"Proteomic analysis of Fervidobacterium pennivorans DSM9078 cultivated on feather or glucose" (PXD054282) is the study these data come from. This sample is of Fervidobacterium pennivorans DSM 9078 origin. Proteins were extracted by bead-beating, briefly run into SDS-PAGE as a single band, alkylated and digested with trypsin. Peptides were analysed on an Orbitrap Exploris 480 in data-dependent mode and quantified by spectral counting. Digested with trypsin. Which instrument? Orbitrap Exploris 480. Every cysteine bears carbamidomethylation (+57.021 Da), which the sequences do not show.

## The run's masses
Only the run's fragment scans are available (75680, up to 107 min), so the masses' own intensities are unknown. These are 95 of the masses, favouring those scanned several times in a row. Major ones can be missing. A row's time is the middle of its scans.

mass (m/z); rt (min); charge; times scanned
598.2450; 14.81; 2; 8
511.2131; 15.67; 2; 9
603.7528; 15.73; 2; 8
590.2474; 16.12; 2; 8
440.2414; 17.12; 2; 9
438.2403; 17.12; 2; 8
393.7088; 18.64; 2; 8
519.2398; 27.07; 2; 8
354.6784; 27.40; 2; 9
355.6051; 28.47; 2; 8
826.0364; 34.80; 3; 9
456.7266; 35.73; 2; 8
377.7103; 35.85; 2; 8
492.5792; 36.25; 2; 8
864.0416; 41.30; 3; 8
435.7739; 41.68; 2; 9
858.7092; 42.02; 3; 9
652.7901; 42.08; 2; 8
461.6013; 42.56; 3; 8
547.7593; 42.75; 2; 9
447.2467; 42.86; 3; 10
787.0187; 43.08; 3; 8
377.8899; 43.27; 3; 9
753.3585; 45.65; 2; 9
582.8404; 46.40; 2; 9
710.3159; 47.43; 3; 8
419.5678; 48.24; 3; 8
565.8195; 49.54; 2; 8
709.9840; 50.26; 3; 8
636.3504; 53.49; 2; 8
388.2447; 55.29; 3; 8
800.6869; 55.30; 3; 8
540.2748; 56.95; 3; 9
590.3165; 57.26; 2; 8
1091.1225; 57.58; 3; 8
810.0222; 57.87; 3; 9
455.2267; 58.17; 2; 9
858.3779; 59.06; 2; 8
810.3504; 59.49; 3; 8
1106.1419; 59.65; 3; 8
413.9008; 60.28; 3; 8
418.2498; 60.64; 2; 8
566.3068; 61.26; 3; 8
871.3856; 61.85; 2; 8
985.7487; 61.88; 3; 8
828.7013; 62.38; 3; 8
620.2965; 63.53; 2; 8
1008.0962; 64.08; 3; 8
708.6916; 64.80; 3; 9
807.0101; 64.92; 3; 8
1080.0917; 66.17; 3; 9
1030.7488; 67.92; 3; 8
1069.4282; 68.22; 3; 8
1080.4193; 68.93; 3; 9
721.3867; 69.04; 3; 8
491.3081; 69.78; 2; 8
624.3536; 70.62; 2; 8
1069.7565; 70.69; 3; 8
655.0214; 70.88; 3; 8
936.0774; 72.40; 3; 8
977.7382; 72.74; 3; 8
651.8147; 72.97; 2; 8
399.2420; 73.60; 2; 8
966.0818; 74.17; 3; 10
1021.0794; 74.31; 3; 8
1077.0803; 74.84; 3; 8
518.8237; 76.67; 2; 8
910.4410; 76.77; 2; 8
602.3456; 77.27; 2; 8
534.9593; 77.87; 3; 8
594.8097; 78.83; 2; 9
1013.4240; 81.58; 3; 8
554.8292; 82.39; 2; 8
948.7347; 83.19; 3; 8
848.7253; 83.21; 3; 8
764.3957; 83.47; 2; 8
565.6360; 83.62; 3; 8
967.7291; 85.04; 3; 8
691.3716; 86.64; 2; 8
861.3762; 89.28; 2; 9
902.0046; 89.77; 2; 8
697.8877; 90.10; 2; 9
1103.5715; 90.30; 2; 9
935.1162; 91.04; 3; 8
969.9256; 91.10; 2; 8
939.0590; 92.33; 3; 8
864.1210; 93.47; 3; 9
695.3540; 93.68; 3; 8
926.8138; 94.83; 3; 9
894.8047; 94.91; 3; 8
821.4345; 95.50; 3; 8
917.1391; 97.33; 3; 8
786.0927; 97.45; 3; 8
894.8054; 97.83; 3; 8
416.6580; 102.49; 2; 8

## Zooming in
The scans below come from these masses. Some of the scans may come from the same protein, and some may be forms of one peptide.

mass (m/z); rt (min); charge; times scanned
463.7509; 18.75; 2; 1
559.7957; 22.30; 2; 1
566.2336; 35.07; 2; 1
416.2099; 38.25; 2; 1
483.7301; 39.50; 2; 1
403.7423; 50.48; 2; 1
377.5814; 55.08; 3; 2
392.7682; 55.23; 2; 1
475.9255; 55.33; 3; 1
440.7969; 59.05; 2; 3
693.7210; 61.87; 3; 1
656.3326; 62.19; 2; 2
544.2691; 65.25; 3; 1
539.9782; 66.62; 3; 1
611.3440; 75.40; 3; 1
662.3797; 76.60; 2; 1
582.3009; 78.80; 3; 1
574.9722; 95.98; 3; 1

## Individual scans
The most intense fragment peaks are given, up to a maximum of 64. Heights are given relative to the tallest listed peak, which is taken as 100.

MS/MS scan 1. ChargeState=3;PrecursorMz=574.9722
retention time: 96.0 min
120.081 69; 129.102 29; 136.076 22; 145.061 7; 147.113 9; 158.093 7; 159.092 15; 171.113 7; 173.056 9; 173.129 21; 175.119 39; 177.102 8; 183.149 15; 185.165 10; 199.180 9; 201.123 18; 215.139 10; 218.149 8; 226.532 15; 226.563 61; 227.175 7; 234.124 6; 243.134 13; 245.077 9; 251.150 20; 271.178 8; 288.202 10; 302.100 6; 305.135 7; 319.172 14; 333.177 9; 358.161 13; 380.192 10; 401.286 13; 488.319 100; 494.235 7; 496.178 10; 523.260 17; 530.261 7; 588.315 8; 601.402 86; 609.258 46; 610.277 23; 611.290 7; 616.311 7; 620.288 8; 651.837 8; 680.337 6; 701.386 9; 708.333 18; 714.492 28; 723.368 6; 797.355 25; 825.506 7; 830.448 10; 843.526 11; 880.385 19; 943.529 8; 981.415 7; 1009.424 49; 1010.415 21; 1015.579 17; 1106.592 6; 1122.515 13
Peak identities:
- 175.119: y1
- 288.202: y2
- 401.286: y3
- 488.319: y4
- 601.402: y5
- 714.492: y6
- 843.526: y7
- 1015.579: y9
- 251.150: b2
- 380.192: b3
- 494.235: b4
- 609.258: b5
- 305.135: b5 2+
- 708.333: b6
- 880.385: b8
- 1009.424: b9
- 1122.515: b10
- 158.093: y1-NH3
- 271.178: y2-NH3
- 680.337: a6
- 145.061: internal GD-CO
- 173.056: internal GD
- 173.129: internal LS-CO
- 199.180: internal LL-CO
- 201.123: internal LS
- 215.139: internal EL-CO
- 227.175: internal LL
- 243.134: internal EL
- 245.077: internal DE
- 302.100: internal GDE
- 358.161: internal DEL
- 496.178: internal HEND
Top hit: LHENDVGDELLSLLR
Certainty: near certain, 99%
Source protein: Polymerase/histidinol phosphatase N-terminal domain-containing protein (Ferpe_0423, H9UAM0)

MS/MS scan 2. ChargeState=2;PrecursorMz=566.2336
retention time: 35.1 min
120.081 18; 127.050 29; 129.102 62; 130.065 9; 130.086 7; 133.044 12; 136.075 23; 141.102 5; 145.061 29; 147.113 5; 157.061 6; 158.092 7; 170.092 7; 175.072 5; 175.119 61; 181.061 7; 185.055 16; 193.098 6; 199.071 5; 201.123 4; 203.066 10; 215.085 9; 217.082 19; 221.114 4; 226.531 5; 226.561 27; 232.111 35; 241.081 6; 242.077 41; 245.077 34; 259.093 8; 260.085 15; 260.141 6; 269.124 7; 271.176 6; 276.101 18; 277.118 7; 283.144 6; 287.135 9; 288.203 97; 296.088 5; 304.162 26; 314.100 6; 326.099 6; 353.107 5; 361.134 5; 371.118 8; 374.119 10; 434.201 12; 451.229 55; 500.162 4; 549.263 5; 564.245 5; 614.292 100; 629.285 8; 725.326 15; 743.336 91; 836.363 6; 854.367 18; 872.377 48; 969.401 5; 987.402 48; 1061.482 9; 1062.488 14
Peak identities:
- 175.119: y1
- 304.162: y2
- 451.229: y3
- 614.292: y4
- 743.336: y5
- 872.377: y6
- 987.402: y7
- 145.061: b2
- 260.085: b3
- 158.092: y1-NH3
- 287.135: y2-NH3
- 434.201: y3-NH3
- 725.326: y5-H2O
- 854.367: y6-H2O
- 969.401: y7-H2O
- 127.050: b2-H2O
- 242.077: b3-H2O
- 371.118: b4-H2O
- 500.162: b5-H2O
- 175.072: internal SD-CO
- 185.055: internal SD-H2O
- 203.066: internal SD
- 217.082: internal DE-CO
- 241.081: internal EE-H2O
- 245.077: internal DE
- 259.093: internal EE
- 277.118: internal FE
- 374.119: internal DEE
- 120.081: immonium F
- 136.075: immonium Y
Top hit: GSDEEYFER
Certainty: near certain, 99%
Source protein: Polymerase/histidinol phosphatase N-terminal domain-containing protein (Ferpe_0423, H9UAM0)

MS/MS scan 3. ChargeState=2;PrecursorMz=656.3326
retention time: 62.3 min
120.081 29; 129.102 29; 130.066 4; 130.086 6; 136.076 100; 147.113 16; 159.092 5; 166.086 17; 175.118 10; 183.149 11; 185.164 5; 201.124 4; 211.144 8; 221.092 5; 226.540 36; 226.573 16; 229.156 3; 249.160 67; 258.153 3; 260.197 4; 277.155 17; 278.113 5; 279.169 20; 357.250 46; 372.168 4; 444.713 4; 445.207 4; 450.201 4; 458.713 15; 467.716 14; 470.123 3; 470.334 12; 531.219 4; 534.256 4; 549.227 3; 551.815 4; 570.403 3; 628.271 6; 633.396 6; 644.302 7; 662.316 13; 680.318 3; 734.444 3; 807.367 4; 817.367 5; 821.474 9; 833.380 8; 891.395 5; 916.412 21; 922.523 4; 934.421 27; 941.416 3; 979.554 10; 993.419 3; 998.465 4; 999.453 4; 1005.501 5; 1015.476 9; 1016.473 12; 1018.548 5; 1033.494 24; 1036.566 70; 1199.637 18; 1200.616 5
Peak identities:
- 166.086: y1
- 279.169: y2
- 534.256: b4
- 662.316: b5
- 833.380: b7
- 934.421: b8
- 467.716: b8 2+
- 1033.494: b9
- 644.302: b5-H2O
- 916.412: b8-H2O
- 458.713: b8-H2O 2+
- 1015.476: b9-H2O
- 1016.473: b9-NH3
- 1005.501: a9
- 120.081: immonium F
Top hit: KFEEQGNTVIF
Certainty: near certain, 99%
Source protein: Polymerase/histidinol phosphatase N-terminal domain-containing protein (Ferpe_0423, H9UAM0)

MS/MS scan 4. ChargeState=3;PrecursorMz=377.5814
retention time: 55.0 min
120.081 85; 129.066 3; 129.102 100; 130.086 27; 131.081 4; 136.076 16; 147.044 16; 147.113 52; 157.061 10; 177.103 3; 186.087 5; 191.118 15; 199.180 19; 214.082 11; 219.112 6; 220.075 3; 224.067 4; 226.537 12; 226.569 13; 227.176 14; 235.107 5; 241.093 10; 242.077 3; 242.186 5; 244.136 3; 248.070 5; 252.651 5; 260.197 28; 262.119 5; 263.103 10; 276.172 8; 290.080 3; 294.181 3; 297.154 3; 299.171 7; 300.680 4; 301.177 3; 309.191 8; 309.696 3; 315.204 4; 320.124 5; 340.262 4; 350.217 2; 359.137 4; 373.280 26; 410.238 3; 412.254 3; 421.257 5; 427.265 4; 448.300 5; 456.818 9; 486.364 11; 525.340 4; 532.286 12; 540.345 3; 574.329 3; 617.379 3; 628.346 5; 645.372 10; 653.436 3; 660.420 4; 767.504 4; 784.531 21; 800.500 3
Peak identities:
- 147.113: y1
- 260.197: y2
- 373.280: y3
- 486.364: y4
- 784.531: y7
- 456.818: y8 2+
- 219.112: b2
- 532.286: b5
- 645.372: b6
- 129.102: y1-H2O
- 130.086: y1-NH3
- 242.186: y2-H2O
- 767.504: y7-NH3
- 448.300: y8-NH3 2+
- 628.346: b6-NH3
- 427.265: b8-H2O 2+
- 191.118: a2
- 617.379: a6
- 186.087: internal GQ
- 199.180: internal LI-CO
- 227.176: internal LI
- 276.172: internal FK
- 299.171: internal GQL
- 340.262: internal LIL
- 412.254: internal GQLI
- 120.081: immonium F
Top hit: AFKGQLILLK
Certainty: near certain, 99%
Source protein: Polymerase/histidinol phosphatase N-terminal domain-containing protein (Ferpe_0423, H9UAM0)

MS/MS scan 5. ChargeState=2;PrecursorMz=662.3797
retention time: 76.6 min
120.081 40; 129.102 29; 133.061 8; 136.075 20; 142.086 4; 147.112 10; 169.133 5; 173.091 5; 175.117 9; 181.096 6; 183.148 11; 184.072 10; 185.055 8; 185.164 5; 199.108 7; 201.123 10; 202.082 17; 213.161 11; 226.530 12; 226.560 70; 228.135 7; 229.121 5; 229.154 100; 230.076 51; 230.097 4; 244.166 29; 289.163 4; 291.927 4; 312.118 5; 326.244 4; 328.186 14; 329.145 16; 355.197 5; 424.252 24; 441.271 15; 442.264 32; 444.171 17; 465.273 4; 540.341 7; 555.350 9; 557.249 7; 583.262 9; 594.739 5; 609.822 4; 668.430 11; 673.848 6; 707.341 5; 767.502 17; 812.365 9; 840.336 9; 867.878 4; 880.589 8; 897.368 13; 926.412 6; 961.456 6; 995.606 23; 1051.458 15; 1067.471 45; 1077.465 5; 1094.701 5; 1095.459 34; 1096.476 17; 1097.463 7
Peak identities:
- 147.112: y1
- 244.166: y2
- 442.264: y4
- 555.350: y5
- 668.430: y6
- 767.502: y7
- 880.589: y8
- 995.606: y9
- 230.076: b2
- 329.145: b3
- 444.171: b4
- 557.249: b5
- 129.102: y1-H2O
- 328.186: y3-NH3
- 424.252: y4-H2O
- 312.118: b3-NH3
- 202.082: a2
- 326.244: internal IVL
- 441.271: internal DIVL
Top hit: NDVDIVLIPTPK
Certainty: near certain, 99%
Source protein: Polymerase/histidinol phosphatase N-terminal domain-containing protein (Ferpe_0423, H9UAM0)

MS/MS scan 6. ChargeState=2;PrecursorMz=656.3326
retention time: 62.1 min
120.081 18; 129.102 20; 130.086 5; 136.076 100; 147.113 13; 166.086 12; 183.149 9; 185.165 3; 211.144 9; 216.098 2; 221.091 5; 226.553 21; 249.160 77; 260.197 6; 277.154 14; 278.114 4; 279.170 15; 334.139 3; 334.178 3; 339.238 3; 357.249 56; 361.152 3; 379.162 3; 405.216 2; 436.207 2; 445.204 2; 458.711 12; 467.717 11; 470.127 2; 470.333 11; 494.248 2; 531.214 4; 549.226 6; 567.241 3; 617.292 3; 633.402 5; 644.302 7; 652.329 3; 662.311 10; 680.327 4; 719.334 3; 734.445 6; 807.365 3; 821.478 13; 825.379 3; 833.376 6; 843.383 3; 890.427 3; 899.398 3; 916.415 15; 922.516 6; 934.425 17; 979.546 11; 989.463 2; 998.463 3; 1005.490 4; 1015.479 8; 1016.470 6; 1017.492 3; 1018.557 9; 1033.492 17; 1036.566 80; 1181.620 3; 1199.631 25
The same precursor as scan 3 and at about the same time. Recurring here: that scan's b5, b7, b8, b8 2+, b9, y1 and y2.
Peak identities:
- 166.086: y1
- 279.170: y2
- 405.216: b3
- 662.311: b5
- 719.334: b6
- 833.376: b7
- 934.425: b8
- 467.717: b8 2+
- 1033.492: b9
- 890.427: y8-NH3
- 644.302: b5-H2O
- 916.415: b8-H2O
- 458.711: b8-H2O 2+
- 1015.479: b9-H2O
- 1016.470: b9-NH3
- 120.081: immonium F
Top hit: KFEEQGNTVIF
Certainty: near certain, 99%
Source protein: Polymerase/histidinol phosphatase N-terminal domain-containing protein (Ferpe_0423, H9UAM0)

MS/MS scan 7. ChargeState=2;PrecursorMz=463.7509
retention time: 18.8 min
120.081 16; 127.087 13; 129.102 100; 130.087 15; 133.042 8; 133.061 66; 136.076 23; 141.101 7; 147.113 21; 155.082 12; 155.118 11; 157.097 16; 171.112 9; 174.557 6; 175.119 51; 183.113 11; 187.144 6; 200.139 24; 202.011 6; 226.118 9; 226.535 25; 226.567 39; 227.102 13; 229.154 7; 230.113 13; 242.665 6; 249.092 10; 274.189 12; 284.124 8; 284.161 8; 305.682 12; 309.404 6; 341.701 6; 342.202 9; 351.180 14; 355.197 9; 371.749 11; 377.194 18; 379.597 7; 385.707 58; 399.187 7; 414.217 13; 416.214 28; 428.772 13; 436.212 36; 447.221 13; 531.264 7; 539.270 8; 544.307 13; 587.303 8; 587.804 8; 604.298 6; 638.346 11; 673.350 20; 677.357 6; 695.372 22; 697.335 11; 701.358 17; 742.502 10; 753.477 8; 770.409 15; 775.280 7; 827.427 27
Peak identities:
- 133.061: y1
- 416.214: y4
- 544.307: y5
- 673.350: y6
- 770.409: y7
- 385.707: y7 2+
- 827.427: y8
- 414.217: y8 2+
- 157.097: b2
- 695.372: b7
- 399.187: y4-NH3
- 377.194: y7-NH3 2+
- 677.357: b7-H2O
- 129.102: a2
- 284.124: internal GPE
- 284.161: internal PSV
- 355.197: internal PEK
Top hit: VGPEKPSVN
Certainty: near certain, 99%
Source protein: Polymerase/histidinol phosphatase N-terminal domain-containing protein (Ferpe_0423, H9UAM0)

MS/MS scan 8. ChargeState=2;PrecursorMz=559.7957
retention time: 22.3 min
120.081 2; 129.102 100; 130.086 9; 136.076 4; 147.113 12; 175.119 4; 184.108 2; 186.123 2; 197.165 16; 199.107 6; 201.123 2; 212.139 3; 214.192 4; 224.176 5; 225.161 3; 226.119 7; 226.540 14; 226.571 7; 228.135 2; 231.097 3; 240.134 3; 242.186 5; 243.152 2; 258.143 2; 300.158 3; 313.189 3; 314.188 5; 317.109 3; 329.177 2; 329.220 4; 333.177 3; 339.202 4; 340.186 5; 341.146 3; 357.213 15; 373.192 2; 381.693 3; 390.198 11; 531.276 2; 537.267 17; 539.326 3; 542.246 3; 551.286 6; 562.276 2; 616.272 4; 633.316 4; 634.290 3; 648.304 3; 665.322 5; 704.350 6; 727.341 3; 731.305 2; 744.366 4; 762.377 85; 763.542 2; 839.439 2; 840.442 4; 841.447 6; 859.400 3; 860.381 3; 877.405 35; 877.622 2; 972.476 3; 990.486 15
Peak identities:
- 147.113: y1
- 333.177: y3
- 390.198: y4
- 537.267: y5
- 665.322: y6
- 762.377: y7
- 381.693: y7 2+
- 877.405: y8
- 990.486: y9
- 242.186: b2
- 357.213: b3
- 972.476: b9
- 129.102: y1-H2O
- 130.086: y1-NH3
- 258.143: y2-H2O
- 648.304: y6-NH3
- 744.366: y7-H2O
- 859.400: y8-H2O
- 860.381: y8-NH3
- 224.176: b2-H2O
- 225.161: b2-NH3
- 339.202: b3-H2O
- 340.186: b3-NH3
- 214.192: a2
- 329.220: a3
- 551.286: prec-NH3 2+
- 226.119: internal PQ
- 341.146: internal DPQ
- 616.272: internal PQFGGE
- 120.081: immonium F
Top hit: KIDPQFGGEK
Certainty: near certain, 99%
Source protein: Glycosidase (Ferpe_0279, H9UA77)

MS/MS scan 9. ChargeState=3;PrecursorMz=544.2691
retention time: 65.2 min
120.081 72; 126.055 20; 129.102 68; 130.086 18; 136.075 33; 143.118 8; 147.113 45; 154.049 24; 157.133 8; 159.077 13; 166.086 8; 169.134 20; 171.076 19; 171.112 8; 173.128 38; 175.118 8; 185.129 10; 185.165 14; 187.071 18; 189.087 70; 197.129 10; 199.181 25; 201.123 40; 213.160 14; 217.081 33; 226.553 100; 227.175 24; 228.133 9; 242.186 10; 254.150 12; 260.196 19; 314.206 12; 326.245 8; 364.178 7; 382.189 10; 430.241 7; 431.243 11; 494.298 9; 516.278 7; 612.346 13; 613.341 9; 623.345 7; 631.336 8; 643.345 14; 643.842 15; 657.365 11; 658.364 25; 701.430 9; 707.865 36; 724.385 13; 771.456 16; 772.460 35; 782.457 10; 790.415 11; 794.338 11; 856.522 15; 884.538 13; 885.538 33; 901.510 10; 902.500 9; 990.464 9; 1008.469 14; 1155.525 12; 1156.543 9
Peak identities:
- 147.113: y1
- 260.196: y2
- 494.298: y4
- 623.345: y5
- 724.385: y6
- 643.345: y10 2+
- 707.865: y11 2+
- 217.081: b2
- 794.338: b6
- 1008.469: b8
- 129.102: y1-H2O
- 130.086: y1-NH3
- 242.186: y2-H2O
- 990.464: b8-H2O
- 189.087: a2
- 120.081: immonium F
- 136.075: immonium Y
- 643.842: y10 2+ isotope
Top hit: SEEYREITESFLK
Certainty: near certain, 99%
Source protein: FCP1 homology domain-containing protein (Ferpe_1862, H9UEG9)

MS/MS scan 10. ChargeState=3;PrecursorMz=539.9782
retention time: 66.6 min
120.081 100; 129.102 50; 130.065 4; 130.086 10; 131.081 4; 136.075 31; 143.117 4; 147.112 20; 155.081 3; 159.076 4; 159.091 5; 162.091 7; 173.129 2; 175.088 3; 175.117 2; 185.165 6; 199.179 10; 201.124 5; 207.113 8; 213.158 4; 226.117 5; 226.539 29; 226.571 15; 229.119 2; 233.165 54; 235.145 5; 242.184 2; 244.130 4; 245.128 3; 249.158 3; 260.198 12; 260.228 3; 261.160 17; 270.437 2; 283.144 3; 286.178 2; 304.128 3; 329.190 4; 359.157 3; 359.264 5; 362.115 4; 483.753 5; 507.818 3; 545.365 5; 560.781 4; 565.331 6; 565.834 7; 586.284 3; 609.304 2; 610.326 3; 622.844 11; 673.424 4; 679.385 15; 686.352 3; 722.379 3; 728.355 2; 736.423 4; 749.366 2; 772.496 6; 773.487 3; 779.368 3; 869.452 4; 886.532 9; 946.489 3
Peak identities:
- 147.112: y1
- 260.198: y2
- 359.264: y3
- 545.365: y5
- 673.424: y6
- 772.496: y7
- 886.532: y8
- 507.818: y9 2+
- 565.331: y10 2+
- 622.844: y11 2+
- 679.385: y12 2+
- 261.160: b2
- 129.102: y1-H2O
- 130.086: y1-NH3
- 242.184: y2-H2O
- 586.284: b5-H2O
- 233.165: a2
- 185.165: internal VI-CO
- 201.124: internal ID-CO
- 213.158: internal VI
- 229.119: internal ID
- 244.130: internal DK
- 286.178: internal SVV
- 359.157: internal DDK
- 120.081: immonium F
- 565.834: y10 2+ isotope
Top hit: FLIDDKNVQSVVIK
Certainty: near certain, 99%
Source protein: Polymerase/histidinol phosphatase N-terminal domain-containing protein (Ferpe_0423, H9UAM0)

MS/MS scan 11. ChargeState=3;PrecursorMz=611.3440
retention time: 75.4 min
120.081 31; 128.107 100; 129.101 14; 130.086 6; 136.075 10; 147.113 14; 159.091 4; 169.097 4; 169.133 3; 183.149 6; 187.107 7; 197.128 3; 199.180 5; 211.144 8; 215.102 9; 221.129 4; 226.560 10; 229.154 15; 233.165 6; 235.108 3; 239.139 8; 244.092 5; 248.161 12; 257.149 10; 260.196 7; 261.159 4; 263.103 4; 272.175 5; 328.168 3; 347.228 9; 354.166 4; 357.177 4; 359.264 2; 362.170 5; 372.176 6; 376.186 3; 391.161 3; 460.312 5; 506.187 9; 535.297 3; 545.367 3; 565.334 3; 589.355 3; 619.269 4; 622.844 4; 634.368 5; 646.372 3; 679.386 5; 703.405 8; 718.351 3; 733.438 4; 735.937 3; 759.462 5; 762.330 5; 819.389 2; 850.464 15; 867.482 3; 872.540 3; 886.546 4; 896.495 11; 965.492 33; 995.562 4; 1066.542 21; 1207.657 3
Compared with scan 10, this peptide measures about 214.10 Da heavier. Shared peaks include scan 10's y1, y2, y3, y5, y8, y10 2+, y11 2+ and y12 2+.
Peak identities:
- 147.113: y1
- 260.196: y2
- 359.264: y3
- 545.367: y5
- 886.546: y8
- 565.334: y10 2+
- 622.844: y11 2+
- 679.386: y12 2+
- 735.937: y13 2+
- 215.102: b2
- 362.170: b3
- 129.101: y1-H2O
- 130.086: y1-NH3
- 187.107: a2
- 120.081: immonium F
Top hit: VDFLIDDKNVQSVVIK
Certainty: near certain, 99%
Source protein: Polymerase/histidinol phosphatase N-terminal domain-containing protein (Ferpe_0423, H9UAM0)

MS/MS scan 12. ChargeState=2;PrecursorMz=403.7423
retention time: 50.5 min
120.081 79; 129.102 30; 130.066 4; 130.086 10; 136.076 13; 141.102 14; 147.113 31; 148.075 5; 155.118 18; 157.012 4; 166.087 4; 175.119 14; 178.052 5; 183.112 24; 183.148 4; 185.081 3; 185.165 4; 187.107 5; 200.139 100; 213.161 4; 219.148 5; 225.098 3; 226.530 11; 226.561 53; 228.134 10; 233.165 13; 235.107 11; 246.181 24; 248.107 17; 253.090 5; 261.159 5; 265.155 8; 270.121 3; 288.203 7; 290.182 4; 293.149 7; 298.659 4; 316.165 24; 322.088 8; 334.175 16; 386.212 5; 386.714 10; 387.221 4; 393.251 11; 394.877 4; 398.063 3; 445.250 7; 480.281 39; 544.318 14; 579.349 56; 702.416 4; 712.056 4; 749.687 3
Peak identities:
- 147.113: y1
- 246.181: y2
- 393.251: y3
- 480.281: y4
- 579.349: y5
- 290.182: y5 2+
- 228.134: b2
- 129.102: y1-H2O
- 130.086: y1-NH3
- 200.139: a2
- 185.165: internal IV-CO
- 187.107: internal VS
- 213.161: internal IV
- 235.107: internal SF
- 316.165: internal VSF-H2O
- 334.175: internal VSF
- 120.081: immonium F
Top hit: NIVSFVK
Certainty: very likely, 95%
Source protein: Polymerase/histidinol phosphatase N-terminal domain-containing protein (Ferpe_0423, H9UAM0)

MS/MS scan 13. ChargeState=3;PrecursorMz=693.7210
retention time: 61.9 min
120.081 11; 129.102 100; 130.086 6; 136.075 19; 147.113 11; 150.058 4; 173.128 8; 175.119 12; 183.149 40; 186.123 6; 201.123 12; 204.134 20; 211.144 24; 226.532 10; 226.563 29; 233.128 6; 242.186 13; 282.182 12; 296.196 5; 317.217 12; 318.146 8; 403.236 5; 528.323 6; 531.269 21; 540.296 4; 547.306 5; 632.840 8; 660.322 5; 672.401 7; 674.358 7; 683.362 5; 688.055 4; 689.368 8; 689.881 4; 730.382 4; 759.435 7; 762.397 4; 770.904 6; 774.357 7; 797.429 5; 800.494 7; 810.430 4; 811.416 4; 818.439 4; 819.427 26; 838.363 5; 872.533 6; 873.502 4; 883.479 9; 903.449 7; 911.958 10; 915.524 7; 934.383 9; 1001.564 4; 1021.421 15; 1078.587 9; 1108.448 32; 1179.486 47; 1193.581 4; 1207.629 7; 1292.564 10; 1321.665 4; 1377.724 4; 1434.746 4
Peak identities:
- 147.113: y1
- 204.134: y2
- 317.217: y3
- 672.401: y6
- 800.494: y7
- 915.524: y8
- 1078.587: y9
- 1207.629: y10
- 1377.724: y12
- 689.368: y12 2+
- 770.904: y13 2+
- 819.427: y14 2+
- 883.479: y15 2+
- 201.123: b2
- 759.435: b7
- 1001.564: b9
- 129.102: y1-H2O
- 130.086: y1-NH3
- 186.123: y2-H2O
- 810.430: y14-H2O 2+
- 296.196: b3-H2O
- 173.128: a2
- 318.146: internal PYG
- 136.075: immonium Y
Top hit: LSLKPYGIEYDKNIQLGK
Certainty: toss-up, 50%
Not ruled out: ISLKPYGIEYDKNIQLGK [toss-up, 50%]
Mass alone cannot separate the I and L versions.
Source protein: Polymerase/histidinol phosphatase N-terminal domain-containing protein (Ferpe_0423, H9UAM0)

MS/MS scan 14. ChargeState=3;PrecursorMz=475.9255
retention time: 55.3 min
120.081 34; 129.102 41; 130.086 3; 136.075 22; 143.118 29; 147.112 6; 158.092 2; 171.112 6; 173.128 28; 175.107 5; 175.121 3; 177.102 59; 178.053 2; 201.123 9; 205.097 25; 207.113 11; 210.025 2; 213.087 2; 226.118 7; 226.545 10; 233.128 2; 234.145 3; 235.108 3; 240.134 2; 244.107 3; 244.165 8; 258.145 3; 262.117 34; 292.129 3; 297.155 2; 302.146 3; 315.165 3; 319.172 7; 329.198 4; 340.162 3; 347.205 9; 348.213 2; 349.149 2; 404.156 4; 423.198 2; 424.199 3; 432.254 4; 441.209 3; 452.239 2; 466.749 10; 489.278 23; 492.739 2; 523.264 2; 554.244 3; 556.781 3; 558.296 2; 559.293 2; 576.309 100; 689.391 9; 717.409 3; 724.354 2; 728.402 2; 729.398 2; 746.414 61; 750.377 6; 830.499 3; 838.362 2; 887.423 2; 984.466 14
Peak identities:
- 147.112: y1
- 554.244: y4
- 724.354: y6
- 887.423: y7
- 984.466: y8
- 492.739: y8 2+
- 556.781: y9 2+
- 201.123: b2
- 129.102: y1-H2O
- 130.086: y1-NH3
- 173.128: a2
- 136.075: immonium Y
Top hit: LSLKPYGIEYDK
Certainty: toss-up, 45%
Not ruled out: ISLKPYGIEYDK [toss-up, 45%]
Mass alone cannot separate the I and L versions.
Source protein: Polymerase/histidinol phosphatase N-terminal domain-containing protein (Ferpe_0423, H9UAM0)

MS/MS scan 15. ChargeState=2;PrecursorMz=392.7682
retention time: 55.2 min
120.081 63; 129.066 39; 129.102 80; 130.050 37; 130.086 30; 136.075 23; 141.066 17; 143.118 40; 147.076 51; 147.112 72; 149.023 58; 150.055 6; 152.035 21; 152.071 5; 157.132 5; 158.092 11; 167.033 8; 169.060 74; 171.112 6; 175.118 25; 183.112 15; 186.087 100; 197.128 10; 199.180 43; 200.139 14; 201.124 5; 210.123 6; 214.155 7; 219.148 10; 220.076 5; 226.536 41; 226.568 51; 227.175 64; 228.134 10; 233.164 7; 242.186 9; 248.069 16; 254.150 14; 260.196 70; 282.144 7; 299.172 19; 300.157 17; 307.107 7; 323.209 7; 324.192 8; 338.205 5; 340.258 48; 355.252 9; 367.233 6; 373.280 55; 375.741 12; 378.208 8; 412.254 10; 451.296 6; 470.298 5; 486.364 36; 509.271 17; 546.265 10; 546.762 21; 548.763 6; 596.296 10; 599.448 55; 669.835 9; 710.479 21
Compared with scan 4, this peptide measures about 346.20 Da lighter. Shared peaks include that scan's y1, y2, y3 and y4. Shifted by that mass: that scan's b5 to 186.087 (b2 here), b6 to 299.172 (b3 here).
Peak identities:
- 147.112: y1
- 260.196: y2
- 373.280: y3
- 486.364: y4
- 599.448: y5
- 186.087: b2
- 299.172: b3
- 412.254: b4
- 129.102: y1-H2O
- 130.086: y1-NH3
- 242.186: y2-H2O
- 710.479: y6-NH3
- 169.060: b2-NH3
- 282.144: b3-NH3
- 158.092: a2
- 340.258: internal LIL
Top hit: GQLILLK
Certainty: near certain, 99%
Source protein: Polymerase/histidinol phosphatase N-terminal domain-containing protein (Ferpe_0423, H9UAM0)

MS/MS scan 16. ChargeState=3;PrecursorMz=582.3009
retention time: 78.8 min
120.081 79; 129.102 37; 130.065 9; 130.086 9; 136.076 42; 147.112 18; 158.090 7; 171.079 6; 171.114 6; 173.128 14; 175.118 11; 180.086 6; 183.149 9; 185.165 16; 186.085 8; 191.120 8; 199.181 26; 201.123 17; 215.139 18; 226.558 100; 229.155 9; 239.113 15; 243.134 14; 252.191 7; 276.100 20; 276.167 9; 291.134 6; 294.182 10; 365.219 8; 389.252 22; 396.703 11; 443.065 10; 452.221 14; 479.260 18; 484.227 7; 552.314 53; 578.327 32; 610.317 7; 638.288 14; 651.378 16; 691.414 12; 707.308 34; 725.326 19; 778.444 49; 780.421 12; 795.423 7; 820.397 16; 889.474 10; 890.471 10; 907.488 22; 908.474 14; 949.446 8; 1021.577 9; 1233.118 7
Peak identities:
- 147.112: y1
- 294.182: y2
- 365.219: y3
- 479.260: y4
- 578.327: y5
- 691.414: y6
- 778.444: y7
- 907.488: y8
- 239.113: b2
- 452.221: b4
- 291.134: b5 2+
- 638.288: b6
- 725.326: b7
- 484.227: b9 2+
- 129.102: y1-H2O
- 130.086: y1-NH3
- 889.474: y8-H2O
- 890.471: y8-NH3
- 707.308: b7-H2O
- 820.397: b8-H2O
- 949.446: b9-H2O
- 158.090: internal NA-CO
- 173.128: internal TV-CO
- 186.085: internal NA
- 201.123: internal TV
- 215.139: internal LE-CO
- 243.134: internal LE
- 120.081: immonium F
Top hit: HTVNEGSLESIVNAFK
Certainty: near certain, 99%
Source protein: Na+/melibiose symporter-like transporter (Ferpe_1766, H9UE76)

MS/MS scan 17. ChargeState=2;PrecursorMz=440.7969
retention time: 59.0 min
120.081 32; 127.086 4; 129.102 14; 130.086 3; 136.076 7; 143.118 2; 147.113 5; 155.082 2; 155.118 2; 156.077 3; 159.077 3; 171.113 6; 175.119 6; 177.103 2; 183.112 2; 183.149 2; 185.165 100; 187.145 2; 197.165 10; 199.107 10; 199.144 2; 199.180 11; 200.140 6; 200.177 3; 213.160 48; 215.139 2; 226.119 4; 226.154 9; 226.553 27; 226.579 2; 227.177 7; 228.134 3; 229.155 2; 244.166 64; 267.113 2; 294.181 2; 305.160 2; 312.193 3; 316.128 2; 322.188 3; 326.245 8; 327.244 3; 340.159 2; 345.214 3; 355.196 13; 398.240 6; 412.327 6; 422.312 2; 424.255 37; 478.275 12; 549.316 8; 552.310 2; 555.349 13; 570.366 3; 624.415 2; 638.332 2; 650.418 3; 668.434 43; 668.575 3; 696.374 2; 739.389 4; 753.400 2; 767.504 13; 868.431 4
Against scan 5, this peptide measures about 443.17 Da lighter. Recurring here: scan 5's y1, y2, y5, y6 and y7.
Peak identities:
- 147.113: y1
- 244.166: y2
- 345.214: y3
- 555.349: y5
- 668.434: y6
- 767.504: y7
- 213.160: b2
- 326.245: b3
- 129.102: y1-H2O
- 130.086: y1-NH3
- 226.154: y2-H2O
- 424.255: y4-H2O
- 650.418: y6-H2O
- 185.165: a2
- 171.113: internal PT-CO
- 199.107: internal PT
- 199.180: internal LI-CO
- 227.177: internal LI
- 294.181: internal IPT-H2O
- 312.193: internal IPT
Top hit: IVLIPTPK
Certainty: near certain, 99%
Source protein: Polymerase/histidinol phosphatase N-terminal domain-containing protein (Ferpe_0423, H9UAM0)

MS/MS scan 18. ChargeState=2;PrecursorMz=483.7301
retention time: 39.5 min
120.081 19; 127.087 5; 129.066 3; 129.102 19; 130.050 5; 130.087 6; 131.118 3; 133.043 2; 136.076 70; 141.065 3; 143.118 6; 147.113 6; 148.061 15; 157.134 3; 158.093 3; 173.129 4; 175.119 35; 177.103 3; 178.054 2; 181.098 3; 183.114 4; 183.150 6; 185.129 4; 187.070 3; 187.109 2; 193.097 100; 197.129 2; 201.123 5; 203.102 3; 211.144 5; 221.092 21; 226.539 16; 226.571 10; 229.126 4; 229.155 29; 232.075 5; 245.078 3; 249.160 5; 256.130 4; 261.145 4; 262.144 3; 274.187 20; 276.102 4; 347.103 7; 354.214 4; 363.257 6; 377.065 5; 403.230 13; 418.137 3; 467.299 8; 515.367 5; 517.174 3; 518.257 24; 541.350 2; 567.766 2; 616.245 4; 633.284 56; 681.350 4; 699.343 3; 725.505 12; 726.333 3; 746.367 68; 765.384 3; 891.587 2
Peak identities:
- 175.119: y1
- 274.187: y2
- 403.230: y3
- 518.257: y4
- 633.284: y5
- 746.367: y6
- 221.092: b2
- 158.093: y1-NH3
- 193.097: a2
- 245.078: internal DE
- 136.076: immonium Y
Top hit: GYLDDEVR
Certainty: near certain, 99%
Source protein: Polymerase/histidinol phosphatase N-terminal domain-containing protein (Ferpe_0423, H9UAM0)

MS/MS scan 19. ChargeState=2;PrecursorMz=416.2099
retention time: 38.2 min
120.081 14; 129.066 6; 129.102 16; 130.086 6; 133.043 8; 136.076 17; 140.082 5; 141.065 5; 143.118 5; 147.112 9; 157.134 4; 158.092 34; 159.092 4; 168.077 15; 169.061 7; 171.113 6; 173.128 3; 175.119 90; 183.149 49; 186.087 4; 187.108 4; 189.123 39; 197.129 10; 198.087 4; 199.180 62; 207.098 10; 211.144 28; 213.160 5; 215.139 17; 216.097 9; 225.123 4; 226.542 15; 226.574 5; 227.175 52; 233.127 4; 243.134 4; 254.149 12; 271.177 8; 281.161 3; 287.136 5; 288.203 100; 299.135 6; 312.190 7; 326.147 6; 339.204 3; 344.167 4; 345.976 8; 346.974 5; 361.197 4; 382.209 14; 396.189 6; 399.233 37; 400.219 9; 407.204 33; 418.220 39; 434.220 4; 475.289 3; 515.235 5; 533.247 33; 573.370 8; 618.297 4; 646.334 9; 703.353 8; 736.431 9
Peak identities:
- 175.119: y1
- 361.197: y2
- 418.220: y3
- 533.247: y4
- 646.334: y5
- 703.353: y6
- 186.087: b2
- 344.167: y2-NH3
- 515.235: y4-H2O
- 168.077: b2-H2O
- 169.061: b2-NH3
- 281.161: b3-H2O
- 396.189: b4-H2O
- 158.092: a2
- 271.177: a3
- 407.204: prec-H2O 2+
- 159.092: immonium W
Top hit: QGIDGWR
Certainty: near certain, 99%
Source protein: Glycosidase (Ferpe_0279, H9UA77)

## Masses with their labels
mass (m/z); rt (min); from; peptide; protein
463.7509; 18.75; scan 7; VGPEKPSVN; Polymerase/histidinol phosphatase N-terminal domain-containing protein (H9UAM0)
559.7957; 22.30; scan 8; KIDPQFGGEK; Glycosidase (H9UA77)
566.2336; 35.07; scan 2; GSDEEYFER; Polymerase/histidinol phosphatase N-terminal domain-containing protein (H9UAM0)
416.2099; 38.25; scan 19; QGIDGWR; Glycosidase (H9UA77)
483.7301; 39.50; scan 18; GYLDDEVR; Polymerase/histidinol phosphatase N-terminal domain-containing protein (H9UAM0)
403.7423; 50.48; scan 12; NIVSFVK; Polymerase/histidinol phosphatase N-terminal domain-containing protein (H9UAM0)
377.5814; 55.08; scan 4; AFKGQLILLK; Polymerase/histidinol phosphatase N-terminal domain-containing protein (H9UAM0)
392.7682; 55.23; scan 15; GQLILLK; Polymerase/histidinol phosphatase N-terminal domain-containing protein (H9UAM0)
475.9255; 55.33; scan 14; LSLKPYGIEYDK (I or L uncertain); Polymerase/histidinol phosphatase N-terminal domain-containing protein (H9UAM0)
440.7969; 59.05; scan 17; IVLIPTPK; Polymerase/histidinol phosphatase N-terminal domain-containing protein (H9UAM0)
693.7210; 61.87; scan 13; LSLKPYGIEYDKNIQLGK (I or L uncertain); Polymerase/histidinol phosphatase N-terminal domain-containing protein (H9UAM0)
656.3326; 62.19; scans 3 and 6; KFEEQGNTVIF; Polymerase/histidinol phosphatase N-terminal domain-containing protein (H9UAM0)
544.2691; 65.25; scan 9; SEEYREITESFLK; FCP1 homology domain-containing protein (H9UEG9)
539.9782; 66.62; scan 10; FLIDDKNVQSVVIK; Polymerase/histidinol phosphatase N-terminal domain-containing protein (H9UAM0)
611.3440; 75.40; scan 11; VDFLIDDKNVQSVVIK; Polymerase/histidinol phosphatase N-terminal domain-containing protein (H9UAM0)
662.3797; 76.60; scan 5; NDVDIVLIPTPK; Polymerase/histidinol phosphatase N-terminal domain-containing protein (H9UAM0)
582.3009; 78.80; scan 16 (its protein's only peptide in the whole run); HTVNEGSLESIVNAFK; Na+/melibiose symporter-like transporter (H9UE76) (rests on one peptide)
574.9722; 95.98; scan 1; LHENDVGDELLSLLR; Polymerase/histidinol phosphatase N-terminal domain-containing protein (H9UAM0)

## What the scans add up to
- Scans 1, 2, 3, 4, 5, 6, 7, 10, 11, 12, 13, 14, 15, 17 and 18: 14 peptides of Polymerase/histidinol phosphatase N-terminal domain-containing protein (Ferpe_0423, H9UAM0). These scans cover residues 360-368, 403-420, 428-443, 457-482, 491-502, 522-540 and 628-642 of its 781 residues.
- Scans 8 and 19: 2 peptides of Glycosidase (Ferpe_0279, H9UA77). These scans cover residues 113-122 and 208-214 of its 480 residues.